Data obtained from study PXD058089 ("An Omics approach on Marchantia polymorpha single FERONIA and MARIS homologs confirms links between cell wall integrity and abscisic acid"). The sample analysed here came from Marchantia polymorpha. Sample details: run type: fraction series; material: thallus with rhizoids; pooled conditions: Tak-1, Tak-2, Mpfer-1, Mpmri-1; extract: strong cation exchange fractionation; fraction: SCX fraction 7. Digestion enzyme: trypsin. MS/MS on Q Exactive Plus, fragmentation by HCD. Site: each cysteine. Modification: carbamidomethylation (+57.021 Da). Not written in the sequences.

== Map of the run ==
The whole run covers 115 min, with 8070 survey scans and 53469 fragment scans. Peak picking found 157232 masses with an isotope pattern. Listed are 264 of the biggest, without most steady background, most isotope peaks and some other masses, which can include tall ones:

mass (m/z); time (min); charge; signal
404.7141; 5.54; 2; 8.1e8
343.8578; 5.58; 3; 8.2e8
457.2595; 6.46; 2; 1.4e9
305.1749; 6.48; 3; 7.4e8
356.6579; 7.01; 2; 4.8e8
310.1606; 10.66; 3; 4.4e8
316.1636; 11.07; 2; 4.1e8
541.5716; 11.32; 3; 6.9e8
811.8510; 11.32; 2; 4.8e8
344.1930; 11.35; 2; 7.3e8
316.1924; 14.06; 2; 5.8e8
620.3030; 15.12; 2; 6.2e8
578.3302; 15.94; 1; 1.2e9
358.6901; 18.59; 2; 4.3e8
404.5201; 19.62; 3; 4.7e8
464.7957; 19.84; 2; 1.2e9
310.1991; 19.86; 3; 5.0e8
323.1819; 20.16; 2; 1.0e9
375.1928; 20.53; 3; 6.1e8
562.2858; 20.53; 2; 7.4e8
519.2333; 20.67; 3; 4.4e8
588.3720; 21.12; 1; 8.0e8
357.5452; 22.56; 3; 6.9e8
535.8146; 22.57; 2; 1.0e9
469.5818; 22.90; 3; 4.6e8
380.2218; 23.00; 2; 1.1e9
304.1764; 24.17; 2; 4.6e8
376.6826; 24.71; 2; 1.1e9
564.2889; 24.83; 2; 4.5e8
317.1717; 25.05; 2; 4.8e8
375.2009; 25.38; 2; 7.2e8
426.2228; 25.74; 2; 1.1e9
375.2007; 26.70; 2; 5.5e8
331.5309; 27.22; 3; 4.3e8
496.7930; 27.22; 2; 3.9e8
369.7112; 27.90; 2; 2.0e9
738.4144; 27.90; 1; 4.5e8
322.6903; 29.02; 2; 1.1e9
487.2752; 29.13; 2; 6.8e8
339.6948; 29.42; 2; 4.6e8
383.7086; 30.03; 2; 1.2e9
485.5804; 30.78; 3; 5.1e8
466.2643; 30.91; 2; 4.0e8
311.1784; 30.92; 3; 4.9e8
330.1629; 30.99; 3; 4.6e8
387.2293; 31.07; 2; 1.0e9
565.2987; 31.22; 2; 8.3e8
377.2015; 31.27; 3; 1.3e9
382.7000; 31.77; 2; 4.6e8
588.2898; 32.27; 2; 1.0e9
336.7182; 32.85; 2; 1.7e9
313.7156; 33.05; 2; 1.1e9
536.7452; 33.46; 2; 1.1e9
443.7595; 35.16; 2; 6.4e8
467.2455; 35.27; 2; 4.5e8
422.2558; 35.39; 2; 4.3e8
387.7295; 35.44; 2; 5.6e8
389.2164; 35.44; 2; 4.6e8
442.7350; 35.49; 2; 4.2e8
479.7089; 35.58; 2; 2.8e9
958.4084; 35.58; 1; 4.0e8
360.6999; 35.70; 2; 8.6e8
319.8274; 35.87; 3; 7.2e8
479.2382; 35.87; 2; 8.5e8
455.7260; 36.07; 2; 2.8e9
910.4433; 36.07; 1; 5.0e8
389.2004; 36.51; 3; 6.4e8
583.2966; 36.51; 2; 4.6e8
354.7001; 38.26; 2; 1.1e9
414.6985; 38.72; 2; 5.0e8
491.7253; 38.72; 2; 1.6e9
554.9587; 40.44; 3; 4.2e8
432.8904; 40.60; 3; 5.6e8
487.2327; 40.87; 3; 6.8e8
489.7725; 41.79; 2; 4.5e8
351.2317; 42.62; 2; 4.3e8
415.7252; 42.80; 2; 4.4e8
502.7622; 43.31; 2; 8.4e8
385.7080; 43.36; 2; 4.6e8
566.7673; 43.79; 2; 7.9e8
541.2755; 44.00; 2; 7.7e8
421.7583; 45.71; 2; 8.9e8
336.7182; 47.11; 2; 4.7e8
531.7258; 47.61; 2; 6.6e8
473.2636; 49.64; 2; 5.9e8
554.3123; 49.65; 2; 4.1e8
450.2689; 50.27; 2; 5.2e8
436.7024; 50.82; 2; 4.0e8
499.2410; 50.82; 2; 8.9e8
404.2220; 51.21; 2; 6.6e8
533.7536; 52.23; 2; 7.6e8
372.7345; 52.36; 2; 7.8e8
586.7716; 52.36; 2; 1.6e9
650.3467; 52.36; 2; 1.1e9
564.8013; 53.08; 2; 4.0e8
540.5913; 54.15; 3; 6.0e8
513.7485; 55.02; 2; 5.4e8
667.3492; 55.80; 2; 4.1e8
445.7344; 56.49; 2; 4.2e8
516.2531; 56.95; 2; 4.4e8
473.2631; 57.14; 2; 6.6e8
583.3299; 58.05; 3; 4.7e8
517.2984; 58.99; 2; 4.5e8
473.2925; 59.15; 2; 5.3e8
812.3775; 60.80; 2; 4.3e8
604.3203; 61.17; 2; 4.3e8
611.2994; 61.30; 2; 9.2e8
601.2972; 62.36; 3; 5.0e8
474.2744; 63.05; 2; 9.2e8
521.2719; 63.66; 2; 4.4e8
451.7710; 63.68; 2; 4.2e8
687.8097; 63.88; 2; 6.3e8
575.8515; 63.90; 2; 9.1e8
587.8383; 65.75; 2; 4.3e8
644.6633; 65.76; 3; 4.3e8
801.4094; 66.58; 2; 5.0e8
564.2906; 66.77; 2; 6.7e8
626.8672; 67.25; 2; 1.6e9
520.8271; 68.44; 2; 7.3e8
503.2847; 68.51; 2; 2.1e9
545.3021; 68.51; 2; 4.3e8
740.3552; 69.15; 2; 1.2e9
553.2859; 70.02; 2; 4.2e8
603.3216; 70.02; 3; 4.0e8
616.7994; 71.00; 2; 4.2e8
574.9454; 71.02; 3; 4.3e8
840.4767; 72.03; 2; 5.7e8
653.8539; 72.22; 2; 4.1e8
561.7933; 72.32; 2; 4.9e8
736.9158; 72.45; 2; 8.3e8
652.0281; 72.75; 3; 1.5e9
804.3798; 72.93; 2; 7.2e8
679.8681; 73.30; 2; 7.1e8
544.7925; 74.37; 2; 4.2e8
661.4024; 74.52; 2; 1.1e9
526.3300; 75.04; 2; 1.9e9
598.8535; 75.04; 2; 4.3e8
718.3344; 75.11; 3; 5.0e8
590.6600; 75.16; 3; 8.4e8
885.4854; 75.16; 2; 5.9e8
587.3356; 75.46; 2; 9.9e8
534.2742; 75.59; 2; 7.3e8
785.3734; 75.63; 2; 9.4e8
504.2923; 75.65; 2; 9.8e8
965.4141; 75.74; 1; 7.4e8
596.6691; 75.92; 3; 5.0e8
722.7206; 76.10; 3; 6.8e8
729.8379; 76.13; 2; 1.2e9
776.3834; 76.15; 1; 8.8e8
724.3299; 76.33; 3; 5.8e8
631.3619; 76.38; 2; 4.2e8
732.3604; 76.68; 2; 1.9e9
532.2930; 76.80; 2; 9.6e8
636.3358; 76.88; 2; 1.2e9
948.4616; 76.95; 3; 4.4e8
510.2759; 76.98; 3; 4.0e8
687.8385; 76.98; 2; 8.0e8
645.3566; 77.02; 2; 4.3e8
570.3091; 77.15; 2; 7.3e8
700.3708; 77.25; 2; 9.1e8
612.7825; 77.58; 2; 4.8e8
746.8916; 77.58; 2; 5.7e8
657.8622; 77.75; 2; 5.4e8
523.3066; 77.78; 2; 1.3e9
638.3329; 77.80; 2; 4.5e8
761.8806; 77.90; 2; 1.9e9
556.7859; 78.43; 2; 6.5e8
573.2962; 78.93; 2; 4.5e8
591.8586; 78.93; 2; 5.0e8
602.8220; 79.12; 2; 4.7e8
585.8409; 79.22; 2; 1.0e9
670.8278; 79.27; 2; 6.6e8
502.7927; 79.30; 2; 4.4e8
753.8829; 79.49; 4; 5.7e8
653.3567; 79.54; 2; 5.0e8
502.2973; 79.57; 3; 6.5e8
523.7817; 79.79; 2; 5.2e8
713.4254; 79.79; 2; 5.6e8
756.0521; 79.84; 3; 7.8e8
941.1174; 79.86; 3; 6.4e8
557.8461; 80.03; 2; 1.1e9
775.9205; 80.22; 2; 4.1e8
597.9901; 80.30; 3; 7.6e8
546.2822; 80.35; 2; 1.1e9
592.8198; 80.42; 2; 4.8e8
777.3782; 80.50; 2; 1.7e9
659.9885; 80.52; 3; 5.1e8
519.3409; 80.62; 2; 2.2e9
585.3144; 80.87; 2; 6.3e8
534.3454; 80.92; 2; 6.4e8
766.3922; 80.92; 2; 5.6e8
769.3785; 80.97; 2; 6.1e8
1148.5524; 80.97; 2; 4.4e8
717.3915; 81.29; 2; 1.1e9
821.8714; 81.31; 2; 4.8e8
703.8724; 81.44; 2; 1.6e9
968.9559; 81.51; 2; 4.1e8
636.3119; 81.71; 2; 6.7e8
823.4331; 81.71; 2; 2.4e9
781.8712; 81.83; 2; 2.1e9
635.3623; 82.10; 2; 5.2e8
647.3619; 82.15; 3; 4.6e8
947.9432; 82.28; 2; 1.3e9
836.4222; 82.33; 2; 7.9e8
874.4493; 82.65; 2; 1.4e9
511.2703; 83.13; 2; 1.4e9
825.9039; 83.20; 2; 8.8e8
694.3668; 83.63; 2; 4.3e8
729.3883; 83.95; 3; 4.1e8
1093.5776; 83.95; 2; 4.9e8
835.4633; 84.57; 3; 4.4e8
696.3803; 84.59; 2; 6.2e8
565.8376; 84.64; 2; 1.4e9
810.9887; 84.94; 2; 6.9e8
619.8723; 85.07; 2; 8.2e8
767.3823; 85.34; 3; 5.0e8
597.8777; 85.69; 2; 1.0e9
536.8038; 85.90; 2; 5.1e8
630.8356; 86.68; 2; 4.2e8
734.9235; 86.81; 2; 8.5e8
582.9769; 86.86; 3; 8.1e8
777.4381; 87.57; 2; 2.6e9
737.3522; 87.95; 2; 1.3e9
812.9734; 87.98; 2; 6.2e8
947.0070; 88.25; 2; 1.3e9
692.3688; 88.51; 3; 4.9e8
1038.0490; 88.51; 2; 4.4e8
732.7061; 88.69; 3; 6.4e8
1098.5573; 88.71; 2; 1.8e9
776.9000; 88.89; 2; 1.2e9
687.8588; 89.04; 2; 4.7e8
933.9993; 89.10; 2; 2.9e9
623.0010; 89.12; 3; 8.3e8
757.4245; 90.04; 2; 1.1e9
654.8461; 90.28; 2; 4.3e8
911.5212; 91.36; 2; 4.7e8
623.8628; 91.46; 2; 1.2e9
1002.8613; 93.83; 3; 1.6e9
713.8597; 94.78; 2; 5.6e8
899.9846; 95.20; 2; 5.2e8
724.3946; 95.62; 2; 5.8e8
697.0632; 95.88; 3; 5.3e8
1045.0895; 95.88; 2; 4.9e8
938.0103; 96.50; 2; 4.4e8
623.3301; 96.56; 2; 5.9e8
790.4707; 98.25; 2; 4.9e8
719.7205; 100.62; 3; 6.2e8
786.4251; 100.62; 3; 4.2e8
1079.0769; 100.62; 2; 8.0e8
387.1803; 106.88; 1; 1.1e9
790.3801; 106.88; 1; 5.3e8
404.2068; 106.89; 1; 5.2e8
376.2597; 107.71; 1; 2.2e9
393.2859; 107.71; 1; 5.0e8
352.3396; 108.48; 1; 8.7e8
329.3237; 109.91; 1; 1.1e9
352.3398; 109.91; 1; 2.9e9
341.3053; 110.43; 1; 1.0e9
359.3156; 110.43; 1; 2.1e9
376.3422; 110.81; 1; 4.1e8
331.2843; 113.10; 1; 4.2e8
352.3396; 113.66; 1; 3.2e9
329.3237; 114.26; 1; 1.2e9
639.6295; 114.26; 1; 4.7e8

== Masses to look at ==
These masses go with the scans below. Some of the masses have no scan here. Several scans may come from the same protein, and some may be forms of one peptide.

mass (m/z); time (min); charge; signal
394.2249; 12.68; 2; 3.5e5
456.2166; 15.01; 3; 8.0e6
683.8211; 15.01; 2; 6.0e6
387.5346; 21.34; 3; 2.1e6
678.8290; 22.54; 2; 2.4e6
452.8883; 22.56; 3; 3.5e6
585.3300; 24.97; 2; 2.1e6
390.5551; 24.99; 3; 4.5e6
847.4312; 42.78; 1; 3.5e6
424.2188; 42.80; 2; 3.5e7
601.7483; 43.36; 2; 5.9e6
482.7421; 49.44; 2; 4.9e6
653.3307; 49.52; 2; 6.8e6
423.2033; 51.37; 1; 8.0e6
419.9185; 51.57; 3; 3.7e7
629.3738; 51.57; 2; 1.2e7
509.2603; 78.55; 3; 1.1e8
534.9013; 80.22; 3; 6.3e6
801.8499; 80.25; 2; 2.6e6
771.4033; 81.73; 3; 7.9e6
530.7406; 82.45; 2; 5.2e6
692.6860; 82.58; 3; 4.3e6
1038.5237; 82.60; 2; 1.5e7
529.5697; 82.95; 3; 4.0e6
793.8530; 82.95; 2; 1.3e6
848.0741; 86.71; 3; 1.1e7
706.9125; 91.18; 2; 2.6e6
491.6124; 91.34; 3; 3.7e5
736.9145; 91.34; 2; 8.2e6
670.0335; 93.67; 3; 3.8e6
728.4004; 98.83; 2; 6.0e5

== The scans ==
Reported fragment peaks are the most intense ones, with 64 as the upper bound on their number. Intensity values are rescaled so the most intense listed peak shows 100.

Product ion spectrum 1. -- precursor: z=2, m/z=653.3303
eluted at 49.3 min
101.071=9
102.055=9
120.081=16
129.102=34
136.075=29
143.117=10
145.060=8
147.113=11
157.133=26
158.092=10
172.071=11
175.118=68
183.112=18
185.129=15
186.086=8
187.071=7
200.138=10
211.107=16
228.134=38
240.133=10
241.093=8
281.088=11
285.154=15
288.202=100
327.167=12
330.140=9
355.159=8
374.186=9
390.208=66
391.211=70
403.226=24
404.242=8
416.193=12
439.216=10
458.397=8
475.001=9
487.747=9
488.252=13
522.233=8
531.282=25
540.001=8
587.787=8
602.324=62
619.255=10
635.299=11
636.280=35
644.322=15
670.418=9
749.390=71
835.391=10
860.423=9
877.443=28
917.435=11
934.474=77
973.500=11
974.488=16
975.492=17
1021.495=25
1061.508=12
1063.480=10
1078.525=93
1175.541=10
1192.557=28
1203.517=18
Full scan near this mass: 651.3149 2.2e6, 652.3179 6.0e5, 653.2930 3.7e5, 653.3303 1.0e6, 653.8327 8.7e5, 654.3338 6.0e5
Peptide: INGSGQFAQDIR [0.99]
Fragment assignments:
mz,ion
101.07,immonium Q
120.08,immonium F
145.06,internal GS
158.09,y1-NH3
172.07,internal NG
175.12,y1
186.09,internal GQ
200.14,a2
211.11,b2-NH3
228.13,b2
285.15,b3
288.20,y2
330.14,internal GSGQ
355.16,b4-NH3
403.23,y3
531.28,y4
587.79,y11-H2O(2+)
602.32,y5
644.32,parent-H2O(2+)
749.39,y6
860.42,y7-NH3
877.44,y7
917.44,y8-NH3
934.47,y8
1021.50,y9
1061.51,y10-NH3
1078.53,y10
1175.54,y11-NH3
1192.56,y11

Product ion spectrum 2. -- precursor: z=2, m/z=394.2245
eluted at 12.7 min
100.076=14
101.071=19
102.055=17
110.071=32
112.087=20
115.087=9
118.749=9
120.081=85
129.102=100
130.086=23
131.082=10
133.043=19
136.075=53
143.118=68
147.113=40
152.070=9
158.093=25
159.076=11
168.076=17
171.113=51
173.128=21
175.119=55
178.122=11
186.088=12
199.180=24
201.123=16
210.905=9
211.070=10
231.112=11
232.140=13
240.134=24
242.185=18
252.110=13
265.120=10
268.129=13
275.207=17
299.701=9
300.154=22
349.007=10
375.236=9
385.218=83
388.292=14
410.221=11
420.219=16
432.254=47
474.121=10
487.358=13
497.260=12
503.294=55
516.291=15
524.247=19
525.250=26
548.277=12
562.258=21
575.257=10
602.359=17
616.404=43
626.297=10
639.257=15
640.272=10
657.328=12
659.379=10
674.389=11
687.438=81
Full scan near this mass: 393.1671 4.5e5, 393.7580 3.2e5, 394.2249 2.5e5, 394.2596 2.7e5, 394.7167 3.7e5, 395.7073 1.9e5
Peptide: QGVAGTVR [0.99]
Fragment assignments:
mz,ion
101.07,a1
112.09,immonium R-NH3
158.09,a2
168.08,b2-H2O
175.12,y1
186.09,b2
268.13,b3-NH3
375.24,y3
385.22,parent-H2O(2+)
432.25,y4
503.29,y5
602.36,y6
659.38,y7

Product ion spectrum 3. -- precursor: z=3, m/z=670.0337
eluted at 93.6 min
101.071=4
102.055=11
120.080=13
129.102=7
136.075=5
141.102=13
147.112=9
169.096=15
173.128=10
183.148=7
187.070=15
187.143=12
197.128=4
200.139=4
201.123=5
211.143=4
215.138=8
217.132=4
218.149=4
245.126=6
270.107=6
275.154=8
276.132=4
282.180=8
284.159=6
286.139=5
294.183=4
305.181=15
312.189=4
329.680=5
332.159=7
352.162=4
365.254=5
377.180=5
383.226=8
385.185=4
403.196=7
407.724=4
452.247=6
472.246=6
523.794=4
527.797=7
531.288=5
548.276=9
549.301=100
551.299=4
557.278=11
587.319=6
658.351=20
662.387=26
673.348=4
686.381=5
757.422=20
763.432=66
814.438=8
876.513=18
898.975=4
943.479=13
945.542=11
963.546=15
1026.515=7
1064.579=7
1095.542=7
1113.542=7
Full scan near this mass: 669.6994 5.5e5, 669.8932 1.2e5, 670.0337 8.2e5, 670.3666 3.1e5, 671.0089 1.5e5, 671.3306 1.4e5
Peptide: APITFQVGETSLTLPFSAK via the M+1 peak [0.98]
Fragment assignments:
mz,ion
101.07,immonium Q
102.06,immonium E
120.08,immonium F
129.10,y1-H2O
141.10,a2
147.11,y1
169.10,b2
183.15,internal PI-CO
187.07,internal GE
187.14,internal IT-CO
197.13,internal IT-H2O
200.14,y2-H2O
201.12,y2-NH3
211.14,internal PI
215.14,internal IT
217.13,internal PF-CO
218.15,y2
245.13,internal PF
275.15,y5(2+)
276.13,internal FQ
282.18,b3
286.14,internal VGE
305.18,y3
312.19,internal PIT
332.16,internal PFS
377.18,internal TFQ
383.23,b4
403.20,internal PFSA
452.25,y4
523.79,y10-H2O(2+)
531.29,y5-H2O
549.30,y5
587.32,internal PITFQ
658.35,b6
662.39,y6
686.38,internal PITFQV
757.42,b7
763.43,y7
814.44,b8
876.51,y8
943.48,b9
945.54,y9-H2O
963.55,y9
1026.52,b10-H2O
1064.58,y10
1113.54,b11-H2O

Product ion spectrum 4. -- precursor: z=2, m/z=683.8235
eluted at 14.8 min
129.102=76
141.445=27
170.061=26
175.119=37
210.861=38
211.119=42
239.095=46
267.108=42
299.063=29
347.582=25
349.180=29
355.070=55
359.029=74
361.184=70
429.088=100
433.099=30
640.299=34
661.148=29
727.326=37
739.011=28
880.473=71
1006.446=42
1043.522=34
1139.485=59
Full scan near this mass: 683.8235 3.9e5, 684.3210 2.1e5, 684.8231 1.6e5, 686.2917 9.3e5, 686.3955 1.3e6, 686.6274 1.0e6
Peptide: ARPEGEPGPDGER [0.90]
Fragment assignments:
mz,ion
175.12,y1
211.12,b2-NH3
361.18,y3
640.30,b6
727.33,y7
1006.45,b10
1139.49,y11

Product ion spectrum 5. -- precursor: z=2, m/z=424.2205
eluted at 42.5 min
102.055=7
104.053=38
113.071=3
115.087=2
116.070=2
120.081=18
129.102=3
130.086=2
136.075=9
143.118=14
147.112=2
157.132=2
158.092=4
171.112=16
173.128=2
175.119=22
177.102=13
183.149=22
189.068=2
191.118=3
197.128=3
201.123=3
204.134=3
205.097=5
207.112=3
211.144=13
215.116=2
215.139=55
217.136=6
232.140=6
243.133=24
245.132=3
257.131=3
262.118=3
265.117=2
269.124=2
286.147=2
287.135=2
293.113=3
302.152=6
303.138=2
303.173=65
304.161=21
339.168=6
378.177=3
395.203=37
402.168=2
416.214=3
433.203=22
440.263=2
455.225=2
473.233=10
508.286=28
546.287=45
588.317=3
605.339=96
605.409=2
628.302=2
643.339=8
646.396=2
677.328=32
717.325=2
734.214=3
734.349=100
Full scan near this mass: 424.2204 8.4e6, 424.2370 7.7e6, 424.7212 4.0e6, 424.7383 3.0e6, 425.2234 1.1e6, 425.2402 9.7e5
Peptide: LGMLEER [0.99]
Fragment assignments:
mz,ion
102.06,immonium E
104.05,immonium M
143.12,a2
158.09,y1-NH3
171.11,b2
175.12,y1
286.15,y2-H2O
287.14,y2-NH3
302.15,b3
304.16,y2
339.17,y5(2+)
433.20,y3
546.29,y4
677.33,y5
717.33,y6-NH3
734.35,y6

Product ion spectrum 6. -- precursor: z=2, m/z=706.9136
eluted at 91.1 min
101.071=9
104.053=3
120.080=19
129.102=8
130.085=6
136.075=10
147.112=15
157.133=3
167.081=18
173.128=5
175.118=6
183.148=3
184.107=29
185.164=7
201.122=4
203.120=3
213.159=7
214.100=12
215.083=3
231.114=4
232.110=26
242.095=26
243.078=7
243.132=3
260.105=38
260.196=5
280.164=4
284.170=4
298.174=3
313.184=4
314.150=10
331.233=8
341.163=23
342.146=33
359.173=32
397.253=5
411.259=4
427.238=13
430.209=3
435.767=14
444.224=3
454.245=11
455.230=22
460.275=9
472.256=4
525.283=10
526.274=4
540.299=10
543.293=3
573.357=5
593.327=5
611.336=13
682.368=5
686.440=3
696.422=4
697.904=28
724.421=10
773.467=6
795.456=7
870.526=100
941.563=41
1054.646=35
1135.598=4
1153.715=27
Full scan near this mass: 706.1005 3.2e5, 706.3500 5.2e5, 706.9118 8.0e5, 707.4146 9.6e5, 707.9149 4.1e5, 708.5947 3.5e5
Peptide: QMVLAPSLLEALK [0.99]
Fragment assignments:
mz,ion
101.07,a1
104.05,immonium M
129.10,y1-H2O
130.09,y1-NH3
147.11,y1
173.13,internal SL-CO
185.16,internal VL-CO
201.12,internal SL
203.12,internal MV-CO
213.16,internal VL
231.11,internal MV
232.11,a2
242.10,b2-H2O
243.08,b2-NH3
243.13,internal LE
260.11,b2
260.20,y2
280.16,internal PSL-H2O
298.17,internal PSL
331.23,y3
341.16,b3-H2O
342.15,b3-NH3
359.17,b3
411.26,internal PSLL
435.77,y8(2+)
454.25,b4-H2O
455.23,b4-NH3
460.28,y4
472.26,b4
525.28,b5-H2O
540.30,internal PSLLE
543.29,b5
573.36,y5
611.34,internal PSLLEA
686.44,y6
697.90,parent-H2O(2+)
773.47,y7
870.53,y8
941.56,y9
1054.65,y10
1153.72,y11

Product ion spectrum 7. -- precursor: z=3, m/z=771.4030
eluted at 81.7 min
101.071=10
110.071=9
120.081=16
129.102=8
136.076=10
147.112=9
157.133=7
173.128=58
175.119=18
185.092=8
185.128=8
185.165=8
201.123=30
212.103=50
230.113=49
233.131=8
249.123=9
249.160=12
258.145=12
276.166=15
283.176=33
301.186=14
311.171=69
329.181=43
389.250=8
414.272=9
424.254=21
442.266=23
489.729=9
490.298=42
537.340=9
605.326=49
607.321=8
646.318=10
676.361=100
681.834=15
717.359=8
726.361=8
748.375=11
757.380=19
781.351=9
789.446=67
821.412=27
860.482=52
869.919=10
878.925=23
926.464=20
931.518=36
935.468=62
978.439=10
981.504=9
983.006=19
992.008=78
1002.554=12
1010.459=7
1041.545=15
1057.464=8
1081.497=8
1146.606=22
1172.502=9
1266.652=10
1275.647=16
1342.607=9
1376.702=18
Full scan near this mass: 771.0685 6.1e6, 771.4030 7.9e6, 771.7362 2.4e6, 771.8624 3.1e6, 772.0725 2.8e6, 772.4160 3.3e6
Peptide: GATVILDGAHTEGSAAALADTLTR via the M+1 peak [0.99]
Fragment assignments:
mz,ion
101.07,a2
110.07,immonium H
157.13,internal AL-CO
173.13,internal TV-CO
175.12,y1
185.13,internal AL
201.12,internal TV
212.10,b3-H2O
230.11,b3
276.17,y2
301.19,a4
311.17,b4-H2O
329.18,b4
389.25,y3
414.27,a5
424.25,b5-H2O
442.27,b5
490.30,y4
537.34,b6-H2O
605.33,y5
646.32,b14-H2O(2+)
676.36,y6
681.83,b15-H2O(2+)
717.36,b16-H2O(2+)
726.36,b16(2+)
748.38,y15-H2O(2+)
757.38,y15(2+)
789.45,y7
821.41,y17(2+)
860.48,y8
869.92,y18-H2O(2+)
878.93,y18(2+)
926.46,y19-H2O(2+)
931.52,y9
935.47,y19(2+)
983.01,y20-H2O(2+)
992.01,y20(2+)
1002.55,y10
1041.55,y21(2+)
1146.61,y12
1275.65,y13
1376.70,y14

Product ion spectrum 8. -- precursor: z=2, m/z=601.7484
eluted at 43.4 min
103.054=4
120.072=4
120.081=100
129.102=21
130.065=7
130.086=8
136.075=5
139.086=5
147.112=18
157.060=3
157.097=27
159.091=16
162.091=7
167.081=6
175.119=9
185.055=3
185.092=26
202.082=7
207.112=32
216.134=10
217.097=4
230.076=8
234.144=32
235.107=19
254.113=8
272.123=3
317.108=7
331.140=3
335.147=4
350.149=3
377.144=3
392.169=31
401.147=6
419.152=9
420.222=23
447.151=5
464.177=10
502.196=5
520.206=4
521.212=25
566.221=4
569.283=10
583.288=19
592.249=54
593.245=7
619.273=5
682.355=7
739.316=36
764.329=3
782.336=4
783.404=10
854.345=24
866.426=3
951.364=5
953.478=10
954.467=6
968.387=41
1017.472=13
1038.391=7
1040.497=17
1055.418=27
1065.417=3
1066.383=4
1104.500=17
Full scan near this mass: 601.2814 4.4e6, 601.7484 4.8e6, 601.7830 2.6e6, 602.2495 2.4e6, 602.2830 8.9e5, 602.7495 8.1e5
Peptide: FSNDFAEGCR [0.99]
Fragment assignments:
mz,ion
120.08,immonium F
175.12,y1
202.08,internal SN
207.11,a2
217.10,b2-H2O
230.08,internal ND
235.11,b2
317.11,internal SND
331.14,b3-H2O
335.15,y2
377.14,internal NDF
392.17,y3
447.15,b4-NH3
464.18,b4
521.21,y4
592.25,y5
739.32,y6
854.35,y7
951.36,y8-NH3
968.39,y8
1038.39,y9-NH3
1055.42,y9

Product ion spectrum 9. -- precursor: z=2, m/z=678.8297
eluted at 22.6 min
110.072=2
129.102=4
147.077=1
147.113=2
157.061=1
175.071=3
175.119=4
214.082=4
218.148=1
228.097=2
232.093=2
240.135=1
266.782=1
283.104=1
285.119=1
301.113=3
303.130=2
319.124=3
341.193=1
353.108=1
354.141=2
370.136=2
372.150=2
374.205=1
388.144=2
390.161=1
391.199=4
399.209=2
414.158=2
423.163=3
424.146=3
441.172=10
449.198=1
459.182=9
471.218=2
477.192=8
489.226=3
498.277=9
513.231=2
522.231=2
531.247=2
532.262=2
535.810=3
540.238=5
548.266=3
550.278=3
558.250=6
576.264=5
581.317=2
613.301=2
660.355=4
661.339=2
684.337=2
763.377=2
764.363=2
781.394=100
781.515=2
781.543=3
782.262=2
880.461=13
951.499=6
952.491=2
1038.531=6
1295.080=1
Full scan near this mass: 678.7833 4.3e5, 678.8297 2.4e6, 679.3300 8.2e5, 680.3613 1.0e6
Peptide: SSGSSAVPADVSHR [0.99]
Fragment assignments:
mz,ion
110.07,immonium H
147.08,a2
157.06,b2-H2O
175.07,b2
175.12,y1
214.08,b3-H2O
232.09,b3
301.11,b4-H2O
303.13,internal GSSA
319.12,b4
388.14,b5-H2O
391.20,y7(2+)
399.21,y3
449.20,a6
459.18,b6-H2O
477.19,b6
498.28,y4
548.27,a7
558.25,b7-H2O
576.26,b7
613.30,y5
684.34,y6
763.38,y7-H2O
764.36,y7-NH3
781.39,y7
880.46,y8
951.50,y9
1038.53,y10

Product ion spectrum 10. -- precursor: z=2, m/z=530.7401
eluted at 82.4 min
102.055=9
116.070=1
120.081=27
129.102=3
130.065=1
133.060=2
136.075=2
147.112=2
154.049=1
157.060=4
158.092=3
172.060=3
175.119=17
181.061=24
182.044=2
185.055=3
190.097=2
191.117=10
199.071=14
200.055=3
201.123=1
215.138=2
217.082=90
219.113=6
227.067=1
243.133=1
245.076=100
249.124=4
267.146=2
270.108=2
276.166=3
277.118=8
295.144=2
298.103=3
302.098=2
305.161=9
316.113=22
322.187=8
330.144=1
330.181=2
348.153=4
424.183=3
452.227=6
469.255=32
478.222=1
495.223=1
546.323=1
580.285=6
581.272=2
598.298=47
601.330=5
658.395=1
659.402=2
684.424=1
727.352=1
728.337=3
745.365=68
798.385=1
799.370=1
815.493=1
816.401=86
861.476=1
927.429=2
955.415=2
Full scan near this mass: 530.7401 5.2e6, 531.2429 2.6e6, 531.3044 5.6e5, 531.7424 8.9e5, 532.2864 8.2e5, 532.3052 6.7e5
Peptide: DEAFEFFR [0.99]
Fragment assignments:
mz,ion
102.06,immonium E
120.08,immonium F
158.09,y1-NH3
175.12,y1
191.12,internal AF-CO
217.08,a2
219.11,internal AF
227.07,b2-H2O
245.08,b2
249.12,internal FE-CO
267.15,internal FF-CO
277.12,internal FE
295.14,internal FF
298.10,b3-H2O
305.16,y2-NH3
316.11,b3
322.19,y2
330.14,internal EAF-H2O
348.15,internal EAF
424.18,internal FEF
452.23,y3-NH3
469.26,y3
495.22,internal AFEF
580.29,y4-H2O
581.27,y4-NH3
598.30,y4
727.35,y5-H2O
728.34,y5-NH3
745.37,y5
798.39,y6-H2O
799.37,y6-NH3
816.40,y6
927.43,y7-H2O

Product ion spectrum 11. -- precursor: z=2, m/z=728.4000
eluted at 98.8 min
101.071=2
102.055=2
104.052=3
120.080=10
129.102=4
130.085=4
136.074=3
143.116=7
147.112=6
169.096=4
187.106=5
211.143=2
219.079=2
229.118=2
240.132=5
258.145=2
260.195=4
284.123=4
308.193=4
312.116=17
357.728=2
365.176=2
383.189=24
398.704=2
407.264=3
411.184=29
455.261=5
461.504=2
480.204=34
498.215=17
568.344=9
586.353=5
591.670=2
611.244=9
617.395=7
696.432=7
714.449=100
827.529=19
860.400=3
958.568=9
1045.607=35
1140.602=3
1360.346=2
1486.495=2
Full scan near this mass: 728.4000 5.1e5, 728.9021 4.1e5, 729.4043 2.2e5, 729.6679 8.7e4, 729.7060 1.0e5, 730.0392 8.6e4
Peptide: [Gln->pyro-Glu]-QEAVSMLPPLFLK [0.99]
Fragment assignments:
mz,ion
101.07,immonium Q
102.06,immonium E
104.05,immonium M
120.08,immonium F
129.10,y1-H2O
130.09,y1-NH3
147.11,y1
169.10,internal VS-H2O
187.11,internal VS
211.14,internal LP
219.08,internal SM
240.13,internal AVS-H2O
258.15,internal AVS
260.20,y2
284.12,a3
308.19,internal LPP
312.12,b3
357.73,y6(2+)
383.19,a4
407.26,y3
411.18,b4
455.26,internal PPLF
480.20,b5-H2O
498.22,b5
568.34,internal PPLFL
611.24,b6-H2O
617.40,y5
714.45,y6
827.53,y7
958.57,y8
1045.61,y9

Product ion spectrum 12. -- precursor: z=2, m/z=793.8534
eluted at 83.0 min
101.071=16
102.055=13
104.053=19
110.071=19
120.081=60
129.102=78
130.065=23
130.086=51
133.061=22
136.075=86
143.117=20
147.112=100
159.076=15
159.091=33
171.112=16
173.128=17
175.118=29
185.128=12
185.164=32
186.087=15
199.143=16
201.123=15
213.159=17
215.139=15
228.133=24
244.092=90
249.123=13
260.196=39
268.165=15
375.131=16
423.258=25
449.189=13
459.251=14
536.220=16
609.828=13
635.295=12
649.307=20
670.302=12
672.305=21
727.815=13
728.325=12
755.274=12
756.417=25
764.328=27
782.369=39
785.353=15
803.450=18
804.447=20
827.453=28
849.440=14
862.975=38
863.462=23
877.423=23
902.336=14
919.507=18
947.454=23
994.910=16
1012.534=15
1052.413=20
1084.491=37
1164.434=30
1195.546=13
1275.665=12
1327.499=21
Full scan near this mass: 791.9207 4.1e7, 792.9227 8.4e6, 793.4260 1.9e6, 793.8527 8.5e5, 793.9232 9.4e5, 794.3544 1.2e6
Peptide: DQMQHDFFDYLK [0.99]
Fragment assignments:
mz,ion
101.07,immonium Q
104.05,immonium M
110.07,immonium H
120.08,immonium F
129.10,y1-H2O
130.09,y1-NH3
136.08,immonium Y
147.11,y1
244.09,b2
260.20,y2
375.13,b3
423.26,y3
672.31,y10(2+)
727.82,y11-NH3(2+)
755.27,b6
902.34,b7
947.45,y7
1164.43,b9
1195.55,y9-NH3
1327.50,b10

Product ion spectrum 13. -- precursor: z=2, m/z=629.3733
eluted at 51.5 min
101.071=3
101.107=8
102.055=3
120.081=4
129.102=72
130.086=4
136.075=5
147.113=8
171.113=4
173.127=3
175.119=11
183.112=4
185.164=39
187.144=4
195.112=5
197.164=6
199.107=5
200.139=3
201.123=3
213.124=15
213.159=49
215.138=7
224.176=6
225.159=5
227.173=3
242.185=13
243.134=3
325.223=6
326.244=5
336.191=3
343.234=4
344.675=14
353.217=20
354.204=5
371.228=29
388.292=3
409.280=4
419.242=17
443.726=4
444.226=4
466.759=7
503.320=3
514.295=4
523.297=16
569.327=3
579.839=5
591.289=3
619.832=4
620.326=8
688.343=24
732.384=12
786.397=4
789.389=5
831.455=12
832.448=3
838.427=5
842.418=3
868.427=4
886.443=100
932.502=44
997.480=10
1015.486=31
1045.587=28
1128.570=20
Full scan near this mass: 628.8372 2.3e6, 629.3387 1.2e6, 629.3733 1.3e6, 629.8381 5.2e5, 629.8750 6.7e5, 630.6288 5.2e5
Peptide: VLITVNDDKIK [0.99]
Fragment assignments:
mz,ion
101.11,immonium K
129.10,y1-H2O
130.09,y1-NH3
147.11,y1
185.16,a2
213.16,b2
242.19,y2-H2O
326.24,b3
388.29,y3
409.28,b4-H2O
466.76,y8(2+)
503.32,y4
514.30,y9-H2O(2+)
523.30,y9(2+)
579.84,y10(2+)
732.38,y6
831.46,y7
932.50,y8
1045.59,y9

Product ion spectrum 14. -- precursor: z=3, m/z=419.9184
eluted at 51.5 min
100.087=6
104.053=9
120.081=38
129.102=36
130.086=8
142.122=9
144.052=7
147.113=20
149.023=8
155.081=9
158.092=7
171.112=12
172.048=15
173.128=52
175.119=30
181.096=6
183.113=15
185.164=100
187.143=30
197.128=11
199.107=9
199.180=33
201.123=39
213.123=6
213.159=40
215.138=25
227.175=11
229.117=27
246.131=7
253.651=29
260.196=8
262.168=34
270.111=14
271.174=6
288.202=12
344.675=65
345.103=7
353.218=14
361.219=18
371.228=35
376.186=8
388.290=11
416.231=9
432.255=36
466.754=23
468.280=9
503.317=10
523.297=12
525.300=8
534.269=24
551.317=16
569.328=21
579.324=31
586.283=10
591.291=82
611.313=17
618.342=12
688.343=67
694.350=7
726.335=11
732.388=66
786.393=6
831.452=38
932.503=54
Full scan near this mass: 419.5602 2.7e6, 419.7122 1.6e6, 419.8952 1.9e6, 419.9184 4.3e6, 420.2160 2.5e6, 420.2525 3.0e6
Same neutral mass as scan 13, in a different charge state and at about the same time. The peaks in common include scan 13's y1, y3, y4, y6, y7, y8, y8(2+) and y9(2+).
Peptide: VLITVNDDKIK [0.99]
Fragment assignments:
mz,ion
129.10,y1-H2O
130.09,y1-NH3
147.11,y1
185.16,a2
213.16,b2
260.20,y2
345.10,internal NDD
388.29,y3
416.23,y7(2+)
466.75,y8(2+)
503.32,y4
523.30,y9(2+)
618.34,y5
732.39,y6
831.45,y7
932.50,y8

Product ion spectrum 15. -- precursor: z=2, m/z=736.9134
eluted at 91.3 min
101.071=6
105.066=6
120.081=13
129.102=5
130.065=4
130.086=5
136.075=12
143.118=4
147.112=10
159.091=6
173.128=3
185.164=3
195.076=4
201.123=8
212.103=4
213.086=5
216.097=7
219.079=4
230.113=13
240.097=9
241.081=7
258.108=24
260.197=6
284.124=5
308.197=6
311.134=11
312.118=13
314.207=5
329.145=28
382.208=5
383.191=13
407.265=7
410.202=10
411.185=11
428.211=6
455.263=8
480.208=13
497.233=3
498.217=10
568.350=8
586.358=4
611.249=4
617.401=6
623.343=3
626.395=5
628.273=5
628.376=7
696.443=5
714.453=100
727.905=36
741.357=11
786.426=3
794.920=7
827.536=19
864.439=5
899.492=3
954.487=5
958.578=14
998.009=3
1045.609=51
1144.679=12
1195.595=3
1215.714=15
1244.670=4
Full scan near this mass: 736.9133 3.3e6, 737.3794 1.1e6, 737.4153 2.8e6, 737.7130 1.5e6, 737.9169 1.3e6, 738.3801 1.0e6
Relative to scan 11, the neutral mass is about 17.03 Da heavier. Shared peaks include scan 11's y1, y2, y3, y5, y6, y7, y8 and y9. Shifted by that mass: that scan's b3 to 329.15, b4 to 428.21.
Peptide: QEAVSMLPPLFLK [0.99]
Fragment assignments:
mz,ion
101.07,a1
120.08,immonium F
129.10,y1-H2O
130.09,y1-NH3
147.11,y1
219.08,internal SM
230.11,a2
240.10,b2-H2O
241.08,b2-NH3
258.11,b2
260.20,y2
308.20,internal LPP
311.13,b3-H2O
312.12,b3-NH3
329.15,b3
407.27,y3
410.20,b4-H2O
411.19,b4-NH3
428.21,b4
455.26,internal PPLF
497.23,b5-H2O
498.22,b5-NH3
568.35,internal PPLFL
617.40,y5
628.27,b6-H2O
714.45,y6
727.91,parent-H2O(2+)
741.36,b7-H2O
827.54,y7
958.58,y8
1045.61,y9
1144.68,y10
1215.71,y11

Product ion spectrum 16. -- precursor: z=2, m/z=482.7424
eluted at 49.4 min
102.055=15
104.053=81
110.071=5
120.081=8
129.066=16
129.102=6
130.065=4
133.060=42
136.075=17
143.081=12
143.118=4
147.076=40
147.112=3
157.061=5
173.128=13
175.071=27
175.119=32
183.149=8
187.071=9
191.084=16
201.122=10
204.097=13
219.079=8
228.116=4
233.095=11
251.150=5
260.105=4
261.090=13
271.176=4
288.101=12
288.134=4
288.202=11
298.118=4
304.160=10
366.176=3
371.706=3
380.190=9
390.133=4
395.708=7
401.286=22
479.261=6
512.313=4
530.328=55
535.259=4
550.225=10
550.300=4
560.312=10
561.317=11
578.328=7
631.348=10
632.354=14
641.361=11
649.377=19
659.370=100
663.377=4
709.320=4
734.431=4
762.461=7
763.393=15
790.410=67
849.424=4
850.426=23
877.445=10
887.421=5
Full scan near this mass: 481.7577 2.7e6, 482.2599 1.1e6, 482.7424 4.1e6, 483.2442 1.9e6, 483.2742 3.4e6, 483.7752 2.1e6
Peptide: SSMEEIIR [0.99]
Fragment assignments:
mz,ion
102.06,immonium E
104.05,immonium M
147.08,a2
157.06,b2-H2O
175.07,b2
175.12,y1
191.08,internal SM-CO
219.08,internal SM
233.10,internal ME-CO
261.09,internal ME
271.18,y2-NH3
288.10,b3-H2O
288.20,y2
390.13,internal MEE
395.71,y6(2+)
401.29,y3
512.31,y4-H2O
530.33,y4
641.36,y5-H2O
659.37,y5
790.41,y6
877.45,y7

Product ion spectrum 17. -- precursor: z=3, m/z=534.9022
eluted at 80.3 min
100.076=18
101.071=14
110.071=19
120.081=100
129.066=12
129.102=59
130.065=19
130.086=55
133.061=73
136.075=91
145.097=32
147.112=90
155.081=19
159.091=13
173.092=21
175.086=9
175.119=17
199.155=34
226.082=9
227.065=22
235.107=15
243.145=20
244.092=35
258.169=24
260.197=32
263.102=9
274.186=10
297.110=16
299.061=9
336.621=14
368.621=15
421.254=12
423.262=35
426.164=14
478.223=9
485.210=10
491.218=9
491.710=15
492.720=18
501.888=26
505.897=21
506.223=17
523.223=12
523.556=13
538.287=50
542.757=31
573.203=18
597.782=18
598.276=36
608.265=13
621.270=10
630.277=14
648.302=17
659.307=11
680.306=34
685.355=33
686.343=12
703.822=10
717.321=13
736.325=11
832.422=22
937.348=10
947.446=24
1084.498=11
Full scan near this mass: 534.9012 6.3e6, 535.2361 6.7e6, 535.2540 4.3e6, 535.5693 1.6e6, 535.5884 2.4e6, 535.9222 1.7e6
Against scan 12, the neutral mass is about 15.99 Da heavier. The peaks in common include that scan's b2, y1, y2, y3 and y7. Moved by the same mass, divided by the ion's charge: scan 12's y10(2+) to 680.31.
Peptide: DQM[Oxidation]QHDFFDYLK [0.99]
Fragment assignments:
mz,ion
101.07,immonium Q
110.07,immonium H
120.08,immonium F
129.10,y1-H2O
130.09,y1-NH3
136.08,immonium Y
147.11,y1
226.08,b2-H2O
227.07,b2-NH3
235.11,internal DF-CO
244.09,b2
260.20,y2
263.10,internal DF
423.26,y3
426.16,internal FDY
538.29,y4
542.76,y8(2+)
597.78,y9-H2O(2+)
598.28,y9-NH3(2+)
648.30,y10-CH4SO(2+)
680.31,y10(2+)
685.36,y5
832.42,y6
947.45,y7
1084.50,y8

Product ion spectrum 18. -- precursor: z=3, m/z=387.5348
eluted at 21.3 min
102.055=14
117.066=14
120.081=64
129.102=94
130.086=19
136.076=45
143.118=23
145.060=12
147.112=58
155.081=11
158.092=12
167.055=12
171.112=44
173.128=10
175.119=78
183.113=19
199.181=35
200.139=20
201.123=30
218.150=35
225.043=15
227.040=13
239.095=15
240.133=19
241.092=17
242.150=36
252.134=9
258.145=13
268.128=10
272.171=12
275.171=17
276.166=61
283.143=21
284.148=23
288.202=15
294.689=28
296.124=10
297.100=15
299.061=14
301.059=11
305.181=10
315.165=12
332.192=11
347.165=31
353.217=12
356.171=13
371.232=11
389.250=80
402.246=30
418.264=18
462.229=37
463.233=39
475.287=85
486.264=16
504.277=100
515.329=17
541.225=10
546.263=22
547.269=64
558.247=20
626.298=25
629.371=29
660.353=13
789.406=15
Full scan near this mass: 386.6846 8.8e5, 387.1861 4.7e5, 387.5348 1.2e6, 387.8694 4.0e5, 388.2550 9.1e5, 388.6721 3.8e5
Peptide: NEKGEVDLTR [0.99]
Fragment assignments:
mz,ion
102.06,immonium E
158.09,y1-NH3
175.12,y1
276.17,y2
315.17,internal EKG
389.25,y3
486.26,y4-H2O
504.28,y4
541.23,b5-NH3
558.25,b5
789.41,y7

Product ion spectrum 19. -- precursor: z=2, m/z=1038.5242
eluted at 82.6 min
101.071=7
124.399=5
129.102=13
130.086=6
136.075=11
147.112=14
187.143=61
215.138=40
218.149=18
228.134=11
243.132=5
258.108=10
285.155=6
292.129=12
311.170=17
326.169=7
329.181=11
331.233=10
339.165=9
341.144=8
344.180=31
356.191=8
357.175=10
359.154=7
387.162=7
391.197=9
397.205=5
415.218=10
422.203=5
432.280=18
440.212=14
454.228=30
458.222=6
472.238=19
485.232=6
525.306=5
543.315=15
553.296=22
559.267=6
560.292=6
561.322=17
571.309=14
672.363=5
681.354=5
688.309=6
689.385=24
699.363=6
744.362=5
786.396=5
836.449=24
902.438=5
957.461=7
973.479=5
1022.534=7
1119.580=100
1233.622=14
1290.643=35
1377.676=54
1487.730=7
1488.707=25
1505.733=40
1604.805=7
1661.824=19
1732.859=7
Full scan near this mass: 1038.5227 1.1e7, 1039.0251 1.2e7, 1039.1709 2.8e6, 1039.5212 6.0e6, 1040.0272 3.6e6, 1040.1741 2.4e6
Peptide: TIEAGVQSGNPWFQETLAK [0.99]
Fragment assignments:
mz,ion
101.07,immonium Q
129.10,y1-H2O
130.09,y1-NH3
147.11,y1
187.14,a2
215.14,b2
218.15,y2
228.13,internal VQ
243.13,internal IE
258.11,internal QE
285.16,internal GVQ
326.17,b3-H2O
331.23,y3
341.14,internal QET-H2O
344.18,b3
356.19,internal AGVQ
357.18,internal EAGV
359.15,internal QET
387.16,internal QSGN
397.21,b4-H2O
415.22,b4
432.28,y4
454.23,b5-H2O
472.24,b5
543.32,y5-H2O
553.30,b6-H2O
559.27,internal PWFQ
560.29,y9(2+)
561.32,y5
571.31,b6
681.35,b7-H2O
688.31,internal PWFQE
689.39,y6
699.36,b7
744.36,y13-H2O(2+)
786.40,b8
836.45,y7
957.46,b10
1022.53,y8
1119.58,y9
1233.62,y10
1290.64,y11
1377.68,y12
1487.73,y13-H2O
1488.71,y13-NH3
1505.73,y13
1604.81,y14
1661.82,y15
1732.86,y16

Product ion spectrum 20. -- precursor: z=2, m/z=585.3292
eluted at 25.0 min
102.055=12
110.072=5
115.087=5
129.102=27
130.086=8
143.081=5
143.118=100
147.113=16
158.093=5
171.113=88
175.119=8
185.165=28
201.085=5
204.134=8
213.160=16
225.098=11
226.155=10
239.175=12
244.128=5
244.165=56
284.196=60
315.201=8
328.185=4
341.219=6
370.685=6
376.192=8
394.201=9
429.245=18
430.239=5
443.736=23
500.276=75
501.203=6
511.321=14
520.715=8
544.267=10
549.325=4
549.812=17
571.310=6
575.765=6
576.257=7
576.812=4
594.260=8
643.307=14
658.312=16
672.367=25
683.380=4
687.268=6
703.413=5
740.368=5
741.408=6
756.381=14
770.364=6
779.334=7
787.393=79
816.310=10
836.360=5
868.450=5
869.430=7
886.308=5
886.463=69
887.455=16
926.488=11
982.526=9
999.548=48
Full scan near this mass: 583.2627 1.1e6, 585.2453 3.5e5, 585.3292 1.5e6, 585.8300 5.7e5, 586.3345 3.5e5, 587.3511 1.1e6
Peptide: AVLVDKDNAPK [0.99]
Fragment assignments:
mz,ion
129.10,y1-H2O
130.09,y1-NH3
143.12,a2
147.11,y1
171.11,b2
185.17,internal VL-CO
213.16,internal VL
226.16,y2-H2O
244.13,internal DK
244.17,y2
284.20,b3
315.20,y3
328.19,internal LVD
394.20,y7(2+)
429.25,y4
443.74,y8(2+)
500.28,y9(2+)
544.27,y5
549.81,y10(2+)
576.81,parent-NH3(2+)
672.37,y6
741.41,b7
770.36,y7-NH3
787.39,y7
868.45,y8-H2O
869.43,y8-NH3
886.46,y8
926.49,b9
982.53,y9-NH3
999.55,y9

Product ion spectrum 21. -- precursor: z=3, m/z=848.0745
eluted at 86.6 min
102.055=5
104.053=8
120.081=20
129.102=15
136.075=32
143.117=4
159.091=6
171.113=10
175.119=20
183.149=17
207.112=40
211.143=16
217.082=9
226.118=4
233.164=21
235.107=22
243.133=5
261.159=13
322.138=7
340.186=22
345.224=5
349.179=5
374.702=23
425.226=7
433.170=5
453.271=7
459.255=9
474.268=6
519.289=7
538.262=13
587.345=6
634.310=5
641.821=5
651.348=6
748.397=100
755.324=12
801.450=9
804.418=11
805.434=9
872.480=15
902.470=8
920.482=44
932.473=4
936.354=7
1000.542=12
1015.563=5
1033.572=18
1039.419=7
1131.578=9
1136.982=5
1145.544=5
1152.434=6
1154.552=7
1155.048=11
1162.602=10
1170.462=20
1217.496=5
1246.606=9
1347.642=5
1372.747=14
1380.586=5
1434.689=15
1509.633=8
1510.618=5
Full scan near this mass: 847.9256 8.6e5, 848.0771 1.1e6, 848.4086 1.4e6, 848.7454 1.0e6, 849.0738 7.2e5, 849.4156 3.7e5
Peptide: AYSEEDTDKMPLELATPLSFER [0.99]
Fragment assignments:
mz,ion
102.06,immonium E
104.05,immonium M
120.08,immonium F
136.08,immonium Y
175.12,y1
183.15,internal PL-CO
207.11,a2
211.14,internal PL
217.08,internal SE
226.12,y3(2+)
235.11,b2
243.13,internal LE
322.14,b3
340.19,internal PLE
374.70,y6(2+)
425.23,y7(2+)
433.17,b4-H2O
453.27,internal PLEL
538.26,y4
634.31,y5-NH3
651.35,y5
748.40,y6
755.32,b13(2+)
902.47,y8-H2O
920.48,y8
1015.56,y9-H2O
1033.57,y9
1039.42,b9
1145.54,y20-H2O(2+)
1154.55,y20(2+)
1155.05,y20(2+) iso1
1162.60,y10
1170.46,b10
1372.75,y12
1380.59,b12
1509.63,b13
Probably co-isolated: LFSTDMQADVIEGLR/2 at m/z 847.93, with b2 261.16, y3 345.22, y4 474.27, y7 801.45, y8 872.48, y9 1000.54, y10 1131.58, y11 1246.61, y13 1434.69

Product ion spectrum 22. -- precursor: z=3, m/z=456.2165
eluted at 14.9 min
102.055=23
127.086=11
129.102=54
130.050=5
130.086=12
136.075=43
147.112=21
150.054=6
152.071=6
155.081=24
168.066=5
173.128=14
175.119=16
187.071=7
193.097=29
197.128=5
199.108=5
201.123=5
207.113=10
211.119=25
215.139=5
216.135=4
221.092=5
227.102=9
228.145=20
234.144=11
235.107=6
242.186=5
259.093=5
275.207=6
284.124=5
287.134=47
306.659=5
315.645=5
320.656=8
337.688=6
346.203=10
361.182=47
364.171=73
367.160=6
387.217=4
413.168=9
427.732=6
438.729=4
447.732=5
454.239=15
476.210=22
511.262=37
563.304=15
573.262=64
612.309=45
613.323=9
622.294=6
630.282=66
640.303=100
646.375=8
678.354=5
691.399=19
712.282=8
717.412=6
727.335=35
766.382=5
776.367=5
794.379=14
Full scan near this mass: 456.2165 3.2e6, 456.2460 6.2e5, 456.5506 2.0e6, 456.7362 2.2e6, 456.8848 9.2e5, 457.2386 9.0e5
Same neutral mass as scan 4, in a different charge state and at about the same time. Recurring here: scan 4's b6, y1, y3 and y7.
Peptide: ARPEGEPGPDGER [0.99]
Fragment assignments:
mz,ion
102.06,immonium E
127.09,internal PG-CO
155.08,internal PG
175.12,y1
187.07,internal EG
199.11,internal PE-CO
211.12,b2-NH3
227.10,internal PE
228.15,b2
284.12,internal PEG
287.13,y5(2+)
315.65,y6(2+)
320.66,b6(2+)
361.18,y3
364.17,y7(2+)
367.16,internal PGPD
413.17,internal PEGE
454.24,b4
476.21,y4
511.26,b5
573.26,y5
612.31,a6
622.29,b6-H2O
630.28,y6
640.30,b6
727.34,y7
766.38,a8
776.37,b8-H2O
794.38,b8

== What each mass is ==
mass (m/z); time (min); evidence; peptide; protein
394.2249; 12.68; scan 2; QGVAGTVR; Protein HGH1 homolog (A0A176VKY6)
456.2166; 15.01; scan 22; ARPEGEPGPDGER; SAM-dependent MTase RsmB/NOP-type domain-containing protein (A0AAF6AXL6)
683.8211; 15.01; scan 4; ARPEGEPGPDGER; SAM-dependent MTase RsmB/NOP-type domain-containing protein (A0AAF6AXL6)
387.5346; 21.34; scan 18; NEKGEVDLTR; SAM-dependent MTase RsmB/NOP-type domain-containing protein (A0AAF6AXL6)
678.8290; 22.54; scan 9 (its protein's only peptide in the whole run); SSGSSAVPADVSHR; TRAF-type domain-containing protein (A0AAF6B0J4) (rests on one peptide)
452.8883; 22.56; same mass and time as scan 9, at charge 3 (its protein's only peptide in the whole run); SSGSSAVPADVSHR; TRAF-type domain-containing protein (A0AAF6B0J4) (rests on one peptide)
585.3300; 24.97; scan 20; AVLVDKDNAPK; 3-hydroxyisobutyryl-CoA hydrolase (A0A2R6XIT1)
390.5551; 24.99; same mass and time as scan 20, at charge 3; AVLVDKDNAPK; 3-hydroxyisobutyryl-CoA hydrolase (A0A2R6XIT1)
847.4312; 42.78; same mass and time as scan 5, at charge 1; LGMLEER; 3-hydroxyisobutyryl-CoA hydrolase (A0A2R6XIT1)
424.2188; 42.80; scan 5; LGMLEER; 3-hydroxyisobutyryl-CoA hydrolase (A0A2R6XIT1)
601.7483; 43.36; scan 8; FSNDFAEGCR; 3-hydroxyisobutyryl-CoA hydrolase (A0A2R6XIT1)
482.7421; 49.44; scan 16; SSMEEIIR; 3-hydroxyisobutyryl-CoA hydrolase (A0A2R6XIT1)
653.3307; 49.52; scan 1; INGSGQFAQDIR; SAM-dependent MTase RsmB/NOP-type domain-containing protein (A0AAF6AXL6)
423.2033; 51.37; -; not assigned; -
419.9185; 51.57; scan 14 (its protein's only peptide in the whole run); VLITVNDDKIK; Uncharacterized protein (A0A176VJA8) (rests on one peptide)
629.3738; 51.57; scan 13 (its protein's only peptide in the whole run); VLITVNDDKIK; Uncharacterized protein (A0A176VJA8) (rests on one peptide)
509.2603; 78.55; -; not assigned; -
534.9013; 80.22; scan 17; DQM[Oxidation]QHDFFDYLK; SAM-dependent MTase RsmB/NOP-type domain-containing protein (A0AAF6AXL6)
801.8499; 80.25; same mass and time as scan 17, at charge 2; DQM[Oxidation]QHDFFDYLK; SAM-dependent MTase RsmB/NOP-type domain-containing protein (A0AAF6AXL6)
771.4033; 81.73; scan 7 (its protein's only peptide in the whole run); GATVILDGAHTEGSAAALADTLTR via the M+1 peak; Mur ligase central domain-containing protein (A0AAF6BJD8) (rests on one peptide)
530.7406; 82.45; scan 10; DEAFEFFR; 3-hydroxyisobutyryl-CoA hydrolase (A0A2R6XIT1)
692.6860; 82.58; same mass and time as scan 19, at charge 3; TIEAGVQSGNPWFQETLAK; 3-hydroxyisobutyryl-CoA hydrolase (A0A2R6XIT1)
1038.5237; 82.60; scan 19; TIEAGVQSGNPWFQETLAK; 3-hydroxyisobutyryl-CoA hydrolase (A0A2R6XIT1)
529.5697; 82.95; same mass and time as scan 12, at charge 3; DQMQHDFFDYLK; SAM-dependent MTase RsmB/NOP-type domain-containing protein (A0AAF6AXL6)
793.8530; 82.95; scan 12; DQMQHDFFDYLK; SAM-dependent MTase RsmB/NOP-type domain-containing protein (A0AAF6AXL6)
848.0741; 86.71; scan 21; AYSEEDTDKMPLELATPLSFER; Protein HGH1 homolog (A0A176VKY6)
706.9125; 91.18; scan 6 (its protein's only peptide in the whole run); QMVLAPSLLEALK; Tetratricopeptide SHNi-TPR domain-containing protein (A0A176VHB6) (rests on one peptide)
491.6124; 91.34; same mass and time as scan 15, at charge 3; QEAVSMLPPLFLK; SAM-dependent MTase RsmB/NOP-type domain-containing protein (A0AAF6AXL6)
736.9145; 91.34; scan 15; QEAVSMLPPLFLK; SAM-dependent MTase RsmB/NOP-type domain-containing protein (A0AAF6AXL6)
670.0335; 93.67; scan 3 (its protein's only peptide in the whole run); APITFQVGETSLTLPFSAK via the M+1 peak; Uncharacterized protein (A0A176VJA8) (rests on one peptide)
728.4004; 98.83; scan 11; [Gln->pyro-Glu]-QEAVSMLPPLFLK; SAM-dependent MTase RsmB/NOP-type domain-containing protein (A0AAF6AXL6)

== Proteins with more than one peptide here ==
- Scans 1, 4, 11, 12, 15, 17, 18 and 22: 5 peptides of SAM-dependent MTase RsmB/NOP-type domain-containing protein (Mp_3g05200, A0AAF6AXL6). These scans cover residues 34-46, 90-113, 172-184 and 793-802 of its 865 residues.
- Scans 2 and 21: 2 peptides of Protein HGH1 homolog (AXG93_421s1130, A0A176VKY6). These scans cover residues 200-207 and 240-261 of its 339 residues.
- Scans 3, 13 and 14: 2 peptides of Uncharacterized protein (AXG93_2024s1060, A0A176VJA8). These scans cover residues 67-85 and 145-155 of its 177 residues.
- Scans 5, 8, 10, 16, 19 and 20: 6 peptides of 3-hydroxyisobutyryl-CoA hydrolase (MARPO_0013s0174, A0A2R6XIT1). These scans cover residues 129-136, 239-245, 289-315 and 358-378 of its 426 residues.